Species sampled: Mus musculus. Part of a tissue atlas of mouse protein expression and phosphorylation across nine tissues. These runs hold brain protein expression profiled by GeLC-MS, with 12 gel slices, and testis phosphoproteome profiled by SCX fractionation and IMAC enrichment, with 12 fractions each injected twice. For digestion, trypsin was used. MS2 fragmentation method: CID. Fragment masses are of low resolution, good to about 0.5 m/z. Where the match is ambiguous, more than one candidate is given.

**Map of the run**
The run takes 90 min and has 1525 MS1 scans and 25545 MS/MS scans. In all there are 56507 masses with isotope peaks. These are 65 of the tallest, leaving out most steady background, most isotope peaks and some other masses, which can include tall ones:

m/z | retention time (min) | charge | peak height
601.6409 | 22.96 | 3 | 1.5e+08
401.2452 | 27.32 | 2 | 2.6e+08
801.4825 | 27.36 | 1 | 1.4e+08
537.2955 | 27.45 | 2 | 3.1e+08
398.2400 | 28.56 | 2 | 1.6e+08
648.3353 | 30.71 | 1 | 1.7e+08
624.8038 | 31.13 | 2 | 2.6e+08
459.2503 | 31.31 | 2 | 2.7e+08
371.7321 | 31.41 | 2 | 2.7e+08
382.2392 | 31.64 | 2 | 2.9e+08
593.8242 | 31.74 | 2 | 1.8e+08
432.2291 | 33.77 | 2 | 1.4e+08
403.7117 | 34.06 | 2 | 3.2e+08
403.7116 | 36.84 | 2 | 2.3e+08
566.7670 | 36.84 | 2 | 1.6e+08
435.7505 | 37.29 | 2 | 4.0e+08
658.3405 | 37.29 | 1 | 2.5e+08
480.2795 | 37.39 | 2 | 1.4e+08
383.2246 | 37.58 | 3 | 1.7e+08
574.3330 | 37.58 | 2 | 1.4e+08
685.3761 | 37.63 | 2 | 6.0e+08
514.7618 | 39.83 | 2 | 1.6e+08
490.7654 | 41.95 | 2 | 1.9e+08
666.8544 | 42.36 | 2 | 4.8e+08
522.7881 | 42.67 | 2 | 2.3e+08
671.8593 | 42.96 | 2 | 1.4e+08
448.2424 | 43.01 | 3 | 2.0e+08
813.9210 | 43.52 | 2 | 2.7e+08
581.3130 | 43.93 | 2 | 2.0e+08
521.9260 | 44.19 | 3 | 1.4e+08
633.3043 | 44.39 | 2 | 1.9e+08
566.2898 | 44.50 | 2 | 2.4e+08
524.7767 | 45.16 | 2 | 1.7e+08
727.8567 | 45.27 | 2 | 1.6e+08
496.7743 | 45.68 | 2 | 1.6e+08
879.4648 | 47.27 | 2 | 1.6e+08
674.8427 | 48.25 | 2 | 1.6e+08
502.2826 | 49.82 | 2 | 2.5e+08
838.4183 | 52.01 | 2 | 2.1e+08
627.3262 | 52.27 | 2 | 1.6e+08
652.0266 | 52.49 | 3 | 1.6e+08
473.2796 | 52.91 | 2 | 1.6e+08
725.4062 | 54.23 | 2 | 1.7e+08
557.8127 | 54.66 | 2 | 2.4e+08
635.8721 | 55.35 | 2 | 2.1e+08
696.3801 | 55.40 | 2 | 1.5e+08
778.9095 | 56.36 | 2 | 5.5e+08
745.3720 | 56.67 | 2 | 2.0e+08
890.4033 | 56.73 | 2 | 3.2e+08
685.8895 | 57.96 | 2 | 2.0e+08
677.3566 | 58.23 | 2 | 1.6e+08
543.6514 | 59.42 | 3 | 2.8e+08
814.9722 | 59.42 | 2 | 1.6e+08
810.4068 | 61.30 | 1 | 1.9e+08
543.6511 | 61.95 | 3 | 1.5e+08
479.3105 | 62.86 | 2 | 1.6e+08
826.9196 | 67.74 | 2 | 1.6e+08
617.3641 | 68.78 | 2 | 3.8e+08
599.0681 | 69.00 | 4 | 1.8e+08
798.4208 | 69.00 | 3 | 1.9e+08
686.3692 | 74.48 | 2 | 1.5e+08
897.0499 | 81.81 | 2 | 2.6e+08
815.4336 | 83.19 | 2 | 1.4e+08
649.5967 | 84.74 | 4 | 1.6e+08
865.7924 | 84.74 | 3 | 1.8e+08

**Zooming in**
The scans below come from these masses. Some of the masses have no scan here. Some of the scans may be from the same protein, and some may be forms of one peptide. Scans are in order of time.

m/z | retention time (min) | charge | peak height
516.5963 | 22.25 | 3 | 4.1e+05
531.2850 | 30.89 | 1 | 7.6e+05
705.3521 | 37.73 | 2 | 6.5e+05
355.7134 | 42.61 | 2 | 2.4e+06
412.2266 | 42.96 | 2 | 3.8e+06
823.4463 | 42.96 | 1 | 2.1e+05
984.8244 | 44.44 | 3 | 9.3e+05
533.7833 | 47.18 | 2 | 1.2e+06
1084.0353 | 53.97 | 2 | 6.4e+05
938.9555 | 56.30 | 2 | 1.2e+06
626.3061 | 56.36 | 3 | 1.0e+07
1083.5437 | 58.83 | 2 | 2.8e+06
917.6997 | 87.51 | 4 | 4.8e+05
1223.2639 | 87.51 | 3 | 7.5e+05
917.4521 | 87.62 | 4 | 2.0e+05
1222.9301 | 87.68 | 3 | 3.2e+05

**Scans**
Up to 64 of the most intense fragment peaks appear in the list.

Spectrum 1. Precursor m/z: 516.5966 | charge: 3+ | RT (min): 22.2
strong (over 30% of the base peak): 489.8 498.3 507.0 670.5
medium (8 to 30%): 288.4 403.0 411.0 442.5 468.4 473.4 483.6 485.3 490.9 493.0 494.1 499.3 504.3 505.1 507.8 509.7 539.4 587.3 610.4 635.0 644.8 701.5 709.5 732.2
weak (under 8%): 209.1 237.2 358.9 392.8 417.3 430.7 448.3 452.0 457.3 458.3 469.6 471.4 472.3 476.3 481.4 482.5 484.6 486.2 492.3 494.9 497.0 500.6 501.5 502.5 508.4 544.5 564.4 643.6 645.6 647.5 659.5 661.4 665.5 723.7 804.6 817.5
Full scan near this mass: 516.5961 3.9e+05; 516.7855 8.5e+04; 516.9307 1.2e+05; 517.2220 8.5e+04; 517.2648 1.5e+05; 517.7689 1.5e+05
Peptide: AHAGQVTC[Propionamide]VAASPHK (0.90)
What each peak is: 209.1 [b2], 442.5 [y8(2+)], 448.3 [b5-NH3], 468.4 [y4], 493.0 [y9(2+)], 539.4 [y5], 564.4 [b6], 610.4 [y6], 635.0 [y12(2+)], 665.5 [b7], 670.5 [y13(2+)], 701.5 [b14(2+)], 709.5 [y7]

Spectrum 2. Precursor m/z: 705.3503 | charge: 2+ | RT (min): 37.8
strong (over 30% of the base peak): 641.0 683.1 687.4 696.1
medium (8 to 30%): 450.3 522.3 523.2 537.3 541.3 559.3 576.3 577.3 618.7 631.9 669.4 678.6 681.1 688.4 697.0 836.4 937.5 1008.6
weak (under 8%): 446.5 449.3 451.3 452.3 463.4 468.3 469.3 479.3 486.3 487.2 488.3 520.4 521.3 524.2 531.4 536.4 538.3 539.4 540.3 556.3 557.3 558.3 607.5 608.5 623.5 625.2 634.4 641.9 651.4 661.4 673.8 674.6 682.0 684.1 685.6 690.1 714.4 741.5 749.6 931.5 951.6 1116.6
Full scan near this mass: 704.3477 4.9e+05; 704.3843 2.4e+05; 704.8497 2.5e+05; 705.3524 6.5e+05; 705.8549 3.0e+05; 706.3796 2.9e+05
Peptide: AASTAATSAAQNAFK (0.99)
What each peak is: 479.3 [y4], 556.3 [b7-H2O], 607.5 [y5], 678.6 [y6], 696.1 [prec-H2O(2+)], 714.4 [b9-H2O], 749.6 [y7], 836.4 [y8], 931.5 [b11], 937.5 [y9], 1008.6 [y10], 1116.6 [b13]

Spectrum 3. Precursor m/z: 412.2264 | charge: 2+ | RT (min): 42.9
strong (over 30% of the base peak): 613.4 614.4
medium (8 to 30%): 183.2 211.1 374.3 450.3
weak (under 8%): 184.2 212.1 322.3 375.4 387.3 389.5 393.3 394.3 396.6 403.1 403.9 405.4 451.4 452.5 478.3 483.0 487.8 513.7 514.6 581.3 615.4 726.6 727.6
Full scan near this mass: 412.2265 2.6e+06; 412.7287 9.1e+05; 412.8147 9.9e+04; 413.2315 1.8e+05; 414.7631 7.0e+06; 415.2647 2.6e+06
Peptide: PLYGAFR (0.99)
What each peak is: 183.2 [a2], 211.1 [b2], 322.3 [y2], 374.3 [b3], 393.3 [y3], 450.3 [y4], 451.4 [y4 M+1], 613.4 [y5], 614.4 [y5 M+1], 726.6 [y6], 727.6 [y6 M+1]

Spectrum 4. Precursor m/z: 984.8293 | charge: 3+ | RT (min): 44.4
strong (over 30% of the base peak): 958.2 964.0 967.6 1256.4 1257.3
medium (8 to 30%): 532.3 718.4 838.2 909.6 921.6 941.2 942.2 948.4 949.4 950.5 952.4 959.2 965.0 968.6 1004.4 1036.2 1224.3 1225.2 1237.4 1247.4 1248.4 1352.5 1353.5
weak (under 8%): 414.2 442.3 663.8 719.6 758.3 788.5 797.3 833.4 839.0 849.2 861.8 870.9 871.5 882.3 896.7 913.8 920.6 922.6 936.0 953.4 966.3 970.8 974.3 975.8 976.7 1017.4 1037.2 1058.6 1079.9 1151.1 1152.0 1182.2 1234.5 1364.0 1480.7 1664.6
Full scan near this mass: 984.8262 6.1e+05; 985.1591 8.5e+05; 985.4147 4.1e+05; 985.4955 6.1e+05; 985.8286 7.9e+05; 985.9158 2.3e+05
Peptide: MPNVPNTQPAIM[Oxidation]KPTEEHPAYTQITK (0.90)
What each peak is: 414.2 [a4], 442.3 [b4], 838.2 [y22(3+)], 882.3 [b8], 921.6 [y8], 922.6 [y8 M+1], 941.2 [y25(3+)], 948.4 [b17(2+)], 952.4 [y16(2+)], 1036.2 [y18(2+)], 1058.6 [y9], 1182.2 [b21(2+)], 1247.4 [y22-H2O(2+) or y22-NH3(2+)], 1256.4 [y22(2+)]

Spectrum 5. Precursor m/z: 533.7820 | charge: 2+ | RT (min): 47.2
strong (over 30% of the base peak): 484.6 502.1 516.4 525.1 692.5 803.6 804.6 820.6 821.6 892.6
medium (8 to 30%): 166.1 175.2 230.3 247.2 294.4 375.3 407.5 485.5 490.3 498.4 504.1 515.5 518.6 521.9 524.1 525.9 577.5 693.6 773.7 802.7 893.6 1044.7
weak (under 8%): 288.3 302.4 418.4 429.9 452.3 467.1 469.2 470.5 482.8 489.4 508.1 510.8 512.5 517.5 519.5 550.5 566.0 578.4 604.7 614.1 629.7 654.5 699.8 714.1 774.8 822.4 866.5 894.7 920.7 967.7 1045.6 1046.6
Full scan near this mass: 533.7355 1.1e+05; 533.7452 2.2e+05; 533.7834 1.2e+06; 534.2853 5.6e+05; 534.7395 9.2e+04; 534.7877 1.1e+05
Peptide: VM[Oxidation]QN[Deamidated]GLLFK (0.98)
What each peak is: 247.2 [b2], 294.4 [y2], 375.3 [b3], 407.5 [y3], 484.6 [y8(2+)], 490.3 [b4], 525.1 [prec-H2O(2+)], 577.5 [y5], 578.4 [y5 M+1], 692.5 [y6], 693.6 [y6 M+1], 820.6 [y7], 821.6 [y7 M+1], 920.7 [b8], 967.7 [y8]

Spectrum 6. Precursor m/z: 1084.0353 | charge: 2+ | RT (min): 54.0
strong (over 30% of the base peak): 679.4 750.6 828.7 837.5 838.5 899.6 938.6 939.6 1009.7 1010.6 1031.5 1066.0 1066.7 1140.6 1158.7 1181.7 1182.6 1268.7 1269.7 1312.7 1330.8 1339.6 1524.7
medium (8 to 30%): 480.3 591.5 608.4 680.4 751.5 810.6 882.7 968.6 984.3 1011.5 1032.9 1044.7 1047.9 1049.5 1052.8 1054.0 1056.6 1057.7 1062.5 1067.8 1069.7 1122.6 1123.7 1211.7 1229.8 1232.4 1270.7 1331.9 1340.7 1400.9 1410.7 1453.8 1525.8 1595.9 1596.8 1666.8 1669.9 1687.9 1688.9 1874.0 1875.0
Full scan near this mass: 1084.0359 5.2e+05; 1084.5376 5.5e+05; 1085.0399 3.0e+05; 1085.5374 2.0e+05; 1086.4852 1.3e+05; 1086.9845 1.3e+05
Peptide: TVQTAAANAASTAATSAAQN[Deamidated]AFK (0.80); alternatively TVQTAAANAASTAATSAAQ[Deamidated]NAFK (0.15)
What each peak is for the leading candidate: 480.3 [y4], 591.5 [y5-NH3 or y12(2+)], 608.4 [y5], 679.4 [y6], 680.4 [y6 M+1], 750.6 [y7], 751.5 [y7 M+1], 810.6 [b9-H2O], 828.7 [b9], 837.5 [y8], 838.5 [y8 M+1], 882.7 [b10-NH3], 899.6 [b10], 938.6 [y9], 939.6 [y9 M+1], 968.6 [b11-H2O], 984.3 [y21(2+)], 1009.7 [y10], 1010.6 [y10 M+1], 1069.7 [b12-H2O], 1158.7 [b13], 1181.7 [y12], 1211.7 [b14-H2O], 1229.8 [b14], 1268.7 [y13], 1269.7 [y13 M+1], 1330.8 [b15], 1331.9 [b15 M+1], 1339.6 [y14], 1340.7 [y14 M+1], 1400.9 [b16-NH3], 1410.7 [y15], 1524.7 [y16], 1525.8 [y16 M+1], 1595.9 [y17], 1596.8 [y17 M+1], 1666.8 [y18], 1669.9 [b19-H2O], 1687.9 [b19], 1688.9 [b19 M+1], 1874.0 [b21]

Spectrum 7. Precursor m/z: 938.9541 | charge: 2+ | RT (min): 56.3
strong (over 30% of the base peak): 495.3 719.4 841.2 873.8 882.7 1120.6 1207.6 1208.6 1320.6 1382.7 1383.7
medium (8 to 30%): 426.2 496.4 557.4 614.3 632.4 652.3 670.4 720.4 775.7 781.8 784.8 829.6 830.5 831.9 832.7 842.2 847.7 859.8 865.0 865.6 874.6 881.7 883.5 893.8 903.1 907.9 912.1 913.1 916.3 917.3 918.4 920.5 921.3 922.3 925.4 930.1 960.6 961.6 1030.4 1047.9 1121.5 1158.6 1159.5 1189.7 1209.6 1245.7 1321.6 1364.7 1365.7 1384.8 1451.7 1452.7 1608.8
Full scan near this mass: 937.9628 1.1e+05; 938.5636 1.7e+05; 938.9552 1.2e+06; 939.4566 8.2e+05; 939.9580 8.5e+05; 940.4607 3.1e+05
Peptide: PVTQMLSC[Carbamidomethyl]LQSHPEHI (0.99)
What each peak is: 426.2 [b4], 495.3 [y4], 496.4 [y4 M+1], 557.4 [b5], 632.4 [y5], 670.4 [b6], 719.4 [y6], 720.4 [y6 M+1], 841.2 [y14(2+)], 873.8 [b15(2+)], 917.3 [b8], 918.4 [b8 M+1], 930.1 [prec-H2O(2+)], 960.6 [y8], 961.6 [y8 M+1], 1030.4 [b9], 1120.6 [y9], 1121.5 [y9 M+1], 1158.6 [b10], 1159.5 [b10 M+1], 1207.6 [y10], 1208.6 [y10 M+1], 1245.7 [b11], 1320.6 [y11], 1321.6 [y11 M+1], 1364.7 [b12-H2O], 1382.7 [b12], 1383.7 [b12 M+1], 1451.7 [y12], 1452.7 [y12 M+1], 1608.8 [b14]

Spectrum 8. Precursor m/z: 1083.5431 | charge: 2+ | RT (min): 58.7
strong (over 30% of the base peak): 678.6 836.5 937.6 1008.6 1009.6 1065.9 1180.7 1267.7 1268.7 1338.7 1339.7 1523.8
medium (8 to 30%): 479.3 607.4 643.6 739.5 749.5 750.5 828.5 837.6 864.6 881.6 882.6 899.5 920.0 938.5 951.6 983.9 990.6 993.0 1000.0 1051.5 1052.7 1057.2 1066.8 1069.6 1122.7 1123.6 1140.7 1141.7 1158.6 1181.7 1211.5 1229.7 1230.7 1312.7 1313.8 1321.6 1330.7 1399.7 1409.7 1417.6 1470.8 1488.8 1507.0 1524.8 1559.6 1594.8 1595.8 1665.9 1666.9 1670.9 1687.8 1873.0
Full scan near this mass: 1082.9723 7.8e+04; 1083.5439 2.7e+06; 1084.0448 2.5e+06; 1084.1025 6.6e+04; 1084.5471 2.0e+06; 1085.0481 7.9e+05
Compared with scan 2, this peptide measures about 756.39 Da heavier. Recurring here: scan 2's y4, y5, y6, y7, y8, y9 and y10. Moved by the same mass: that scan's b11 to 1687.8 (b19 here), b13 to 1873.0 (b21 here).
Peptide: TVQTAAANAASTAATSAAQNAFK (0.99)
What each peak is: 479.3 [y4], 607.4 [y5], 678.6 [y6], 739.5 [b8-H2O], 749.5 [y7], 750.5 [y7 M+1], 828.5 [b9], 836.5 [y8], 837.6 [y8 M+1], 881.6 [b10-H2O], 899.5 [b10], 937.6 [y9], 938.5 [y9 M+1], 990.6 [y10-H2O], 1008.6 [y10], 1009.6 [y10 M+1], 1069.6 [b12-H2O], 1140.7 [b13-H2O], 1158.6 [b13], 1180.7 [y12], 1181.7 [y12 M+1], 1229.7 [b14], 1230.7 [b14 M+1], 1267.7 [y13], 1268.7 [y13 M+1], 1312.7 [b15-H2O], 1313.8 [b15-H2O M+1], 1330.7 [b15], 1338.7 [y14], 1339.7 [y14 M+1], 1399.7 [b16-H2O], 1409.7 [y15], 1470.8 [b17-H2O], 1488.8 [b17], 1523.8 [y16], 1524.8 [y16 M+1], 1594.8 [y17], 1595.8 [y17 M+1], 1665.9 [y18], 1666.9 [y18 M+1], 1670.9 [b19-NH3], 1687.8 [b19], 1873.0 [b21]

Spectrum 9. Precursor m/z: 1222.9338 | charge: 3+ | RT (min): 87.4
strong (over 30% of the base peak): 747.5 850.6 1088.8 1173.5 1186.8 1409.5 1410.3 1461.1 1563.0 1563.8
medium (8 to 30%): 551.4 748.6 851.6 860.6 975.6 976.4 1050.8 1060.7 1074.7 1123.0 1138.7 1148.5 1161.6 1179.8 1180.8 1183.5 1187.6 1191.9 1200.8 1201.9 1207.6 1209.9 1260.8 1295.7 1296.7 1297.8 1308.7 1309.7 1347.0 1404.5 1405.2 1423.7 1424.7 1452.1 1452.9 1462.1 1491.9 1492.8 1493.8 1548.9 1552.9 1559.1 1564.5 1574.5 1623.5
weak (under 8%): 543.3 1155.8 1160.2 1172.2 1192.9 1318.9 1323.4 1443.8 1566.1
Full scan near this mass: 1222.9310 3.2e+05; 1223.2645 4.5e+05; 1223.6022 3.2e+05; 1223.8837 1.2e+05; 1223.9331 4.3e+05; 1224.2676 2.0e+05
Peptide: KNNWPPLPSNFPVGPC[Carbamidomethyl]FYQDFSVDIPVEFQK (0.99)
What each peak is: 543.3 [b4], 551.4 [y4], 747.5 [y6], 748.6 [y6 M+1], 850.6 [b7], 851.6 [b7 M+1], 860.6 [y7], 975.6 [y8], 976.4 [y8 M+1], 1074.7 [y9], 1088.8 [y18(2+)], 1123.0 [b19(2+)], 1148.5 [b10], 1161.6 [y10], 1186.8 [y20(2+)], 1295.7 [b11], 1296.7 [b11 M+1], 1308.7 [y11], 1309.7 [y11 M+1], 1347.0 [b23(2+)], 1404.5 [b24(2+)], 1409.5 [y24(2+)], 1423.7 [y12], 1424.7 [y12 M+1], 1461.1 [b25(2+)], 1491.9 [b13], 1492.8 [b13 M+1], 1548.9 [b14], 1559.1 [b27(2+)], 1563.0 [y27(2+)], 1623.5 [b28(2+)]

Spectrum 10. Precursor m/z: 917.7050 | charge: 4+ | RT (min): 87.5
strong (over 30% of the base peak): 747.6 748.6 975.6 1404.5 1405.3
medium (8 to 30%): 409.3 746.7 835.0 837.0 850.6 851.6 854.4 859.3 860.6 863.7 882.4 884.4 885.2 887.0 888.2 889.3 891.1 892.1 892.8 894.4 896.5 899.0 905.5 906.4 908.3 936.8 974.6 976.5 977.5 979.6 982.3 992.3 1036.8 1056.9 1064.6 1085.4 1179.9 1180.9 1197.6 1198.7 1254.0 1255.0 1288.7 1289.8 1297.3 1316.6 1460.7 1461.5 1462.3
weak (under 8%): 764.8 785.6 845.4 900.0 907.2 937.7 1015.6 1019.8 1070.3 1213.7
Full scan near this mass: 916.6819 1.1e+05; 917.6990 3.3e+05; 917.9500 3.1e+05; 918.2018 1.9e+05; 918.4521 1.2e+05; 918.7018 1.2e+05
Peptide: KNNWPPLPSNFPVGPC[Carbamidomethyl]FYQDFSVDIPVEFQK isolated at M+1 (0.50); alternatively KNNWPPLPSN[Deamidated]FPVGPC[Carbamidomethyl]FYQDFSVDIPVEFQK (0.15); alternatively KNN[Deamidated]WPPLPSNFPVGPC[Carbamidomethyl]FYQDFSVDIPVEFQK (0.15); alternatively KN[Deamidated]NWPPLPSNFPVGPC[Carbamidomethyl]FYQDFSVDIPVEFQK (0.10)
What each peak is for the leading candidate: 746.7 [b13(2+)], 747.6 [y6], 748.6 [y6 M+1], 850.6 [b7], 851.6 [b7 M+1], 860.6 [y7], 975.6 [y8], 976.5 [y8 M+1], 1254.0 [b21(2+)], 1297.3 [b22(2+)], 1404.5 [b24(2+)], 1460.7 [b25(2+)]

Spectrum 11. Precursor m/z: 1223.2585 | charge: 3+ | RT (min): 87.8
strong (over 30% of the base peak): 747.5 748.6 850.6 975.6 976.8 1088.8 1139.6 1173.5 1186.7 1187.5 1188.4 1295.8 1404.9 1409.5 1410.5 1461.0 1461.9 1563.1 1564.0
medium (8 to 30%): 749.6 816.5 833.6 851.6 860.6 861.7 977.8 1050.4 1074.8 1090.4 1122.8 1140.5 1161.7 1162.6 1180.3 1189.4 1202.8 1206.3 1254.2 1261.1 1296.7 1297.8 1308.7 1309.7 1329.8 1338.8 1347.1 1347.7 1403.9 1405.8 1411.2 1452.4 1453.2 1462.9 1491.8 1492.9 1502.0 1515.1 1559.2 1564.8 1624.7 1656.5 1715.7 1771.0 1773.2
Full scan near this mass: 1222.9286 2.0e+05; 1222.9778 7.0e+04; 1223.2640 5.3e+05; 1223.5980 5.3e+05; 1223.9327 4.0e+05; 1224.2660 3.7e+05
Against scan 9, the neutral mass is about 0.97 Da heavier. Recurring here: scan 9's y6, y7, y8, y9, y10, y18(2+), y24(2+) and y27(2+).
Peptide: KNNWPPLPSNFPVGPC[Carbamidomethyl]FYQ[Deamidated]DFSVDIPVEFQK (0.65); alternatively KNNWPPLPSN[Deamidated]FPVGPC[Carbamidomethyl]FYQDFSVDIPVEFQK (0.10)
What each peak is for the leading candidate: 747.5 [y6], 748.6 [y6 M+1], 833.6 [b7-NH3], 850.6 [b7], 851.6 [b7 M+1], 860.6 [y7], 861.7 [y7 M+1], 975.6 [y8], 1074.8 [y9], 1088.8 [y18(2+)], 1161.7 [y10], 1162.6 [y10 M+1], 1254.2 [b21(2+)], 1261.1 [y21(2+)], 1295.8 [b11], 1296.7 [b11 M+1], 1308.7 [y11 or y22-H2O(2+)], 1347.1 [b23(2+)], 1404.9 [b24(2+)], 1409.5 [y24(2+)], 1452.4 [b25-H2O(2+)], 1491.8 [b13], 1492.9 [b13 M+1], 1515.1 [y26(2+)], 1563.1 [y27(2+)], 1656.5 [y28(2+)]

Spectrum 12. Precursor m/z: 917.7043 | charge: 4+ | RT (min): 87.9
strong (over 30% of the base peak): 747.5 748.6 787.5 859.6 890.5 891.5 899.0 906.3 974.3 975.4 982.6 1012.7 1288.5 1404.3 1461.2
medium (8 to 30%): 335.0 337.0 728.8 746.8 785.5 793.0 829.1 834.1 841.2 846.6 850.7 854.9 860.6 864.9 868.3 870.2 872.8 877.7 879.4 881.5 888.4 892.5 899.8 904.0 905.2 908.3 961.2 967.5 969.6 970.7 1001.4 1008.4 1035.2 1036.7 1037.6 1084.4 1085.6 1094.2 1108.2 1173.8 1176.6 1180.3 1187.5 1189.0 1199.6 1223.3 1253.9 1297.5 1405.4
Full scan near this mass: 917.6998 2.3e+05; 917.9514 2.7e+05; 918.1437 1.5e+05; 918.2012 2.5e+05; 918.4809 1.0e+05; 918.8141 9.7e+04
Peptide: KNNWPPLPSNFPVGPC[Carbamidomethyl]FYQDFSVDIPVEFQK isolated at M+1 (0.30); alternatively KNNWPPLPSN[Deamidated]FPVGPC[Carbamidomethyl]FYQDFSVDIPVEFQK (0.30); alternatively KNN[Deamidated]WPPLPSNFPVGPC[Carbamidomethyl]FYQDFSVDIPVEFQK (0.15); alternatively KN[Deamidated]NWPPLPSNFPVGPC[Carbamidomethyl]FYQDFSVDIPVEFQK (0.15)
What each peak is for the leading candidate: 747.5 [y6], 748.6 [y6 M+1], 975.4 [y8], 1180.3 [b20(2+)], 1253.9 [b21(2+)], 1297.5 [b22(2+)], 1404.3 [b24(2+)], 1461.2 [b25(2+)]

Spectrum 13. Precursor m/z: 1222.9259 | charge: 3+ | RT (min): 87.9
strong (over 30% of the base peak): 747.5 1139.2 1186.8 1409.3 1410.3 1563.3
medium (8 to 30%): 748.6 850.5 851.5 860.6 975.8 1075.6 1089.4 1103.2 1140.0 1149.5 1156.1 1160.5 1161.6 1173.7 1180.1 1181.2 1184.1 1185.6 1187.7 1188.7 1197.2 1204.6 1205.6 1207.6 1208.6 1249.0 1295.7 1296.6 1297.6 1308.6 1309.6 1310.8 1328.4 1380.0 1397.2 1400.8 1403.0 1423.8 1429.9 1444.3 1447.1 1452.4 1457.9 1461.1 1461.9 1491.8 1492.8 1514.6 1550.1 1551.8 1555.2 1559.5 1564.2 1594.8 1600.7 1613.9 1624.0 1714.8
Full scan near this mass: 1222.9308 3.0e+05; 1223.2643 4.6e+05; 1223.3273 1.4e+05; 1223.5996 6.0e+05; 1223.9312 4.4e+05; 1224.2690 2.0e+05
The same precursor as scan 9 and at about the same time. Shared peaks include scan 9's b11, b13, y6, y7, y10, y12, y20(2+) and y24(2+).
Peptide: KNNWPPLPSNFPVGPC[Carbamidomethyl]FYQDFSVDIPVEFQK (0.90)
What each peak is: 747.5 [y6], 748.6 [y6 M+1], 850.5 [b7], 851.5 [b7 M+1], 860.6 [y7], 1161.6 [y10], 1180.1 [b20(2+)], 1186.8 [y20(2+)], 1295.7 [b11], 1296.6 [b11 M+1], 1409.3 [y24(2+)], 1423.8 [y12], 1491.8 [b13], 1492.8 [b13 M+1], 1514.6 [y26(2+)], 1551.8 [y13], 1714.8 [y14]

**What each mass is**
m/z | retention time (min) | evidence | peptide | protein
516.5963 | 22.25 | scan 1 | AHAGQVTC[Propionamide]VAASPHK | Wdr77
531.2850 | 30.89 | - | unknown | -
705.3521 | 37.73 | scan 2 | AASTAATSAAQNAFK | Scamp1
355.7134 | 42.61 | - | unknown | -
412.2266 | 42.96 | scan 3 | PLYGAFR | Scamp1
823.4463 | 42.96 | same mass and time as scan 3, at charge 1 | PLYGAFR | Scamp1
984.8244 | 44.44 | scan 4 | MPNVPNTQPAIM[Oxidation]KPTEEHPAYTQITK | Scamp1
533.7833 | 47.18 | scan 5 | VM[Oxidation]QN[Deamidated]GLLFK | Gpd1l
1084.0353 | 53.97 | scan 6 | TVQTAAANAASTAATSAAQN[Deamidated]AFK (site uncertain) | Scamp1
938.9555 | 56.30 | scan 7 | PVTQMLSC[Carbamidomethyl]LQSHPEHI | Gpd1l
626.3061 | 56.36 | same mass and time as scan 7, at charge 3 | PVTQMLSC[Carbamidomethyl]LQSHPEHI | Gpd1l
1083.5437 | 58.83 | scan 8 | TVQTAAANAASTAATSAAQNAFK | Scamp1
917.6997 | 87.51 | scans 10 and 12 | KNNWPPLPSNFPVGPC[Carbamidomethyl]FYQDFSVDIPVEFQK isolated at M+1 (uncertain) | Scamp1
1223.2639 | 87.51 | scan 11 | KNNWPPLPSNFPVGPC[Carbamidomethyl]FYQ[Deamidated]DFSVDIPVEFQK (uncertain) | Scamp1, if the peptide is right
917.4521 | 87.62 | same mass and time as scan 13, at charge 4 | KNNWPPLPSNFPVGPC[Carbamidomethyl]FYQDFSVDIPVEFQK | Scamp1
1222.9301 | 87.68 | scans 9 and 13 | KNNWPPLPSNFPVGPC[Carbamidomethyl]FYQDFSVDIPVEFQK | Scamp1

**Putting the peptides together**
- Scans 2, 3, 4, 6, 8, 9, 10, 12 and 13: 5 peptides of Secretory carrier-associated membrane protein 1 (Scamp1, Q8K021). These scans cover residues 53-78, 117-147, 205-211 and 312-334 of its 338 residues. Scan 11 may belong here too.
- Scans 5 and 7: 2 peptides of Glycerol-3-phosphate dehydrogenase 1-like protein (Gpd1l, Q3ULJ0). These scans cover residues 172-180 and 336-351 of its 351 residues.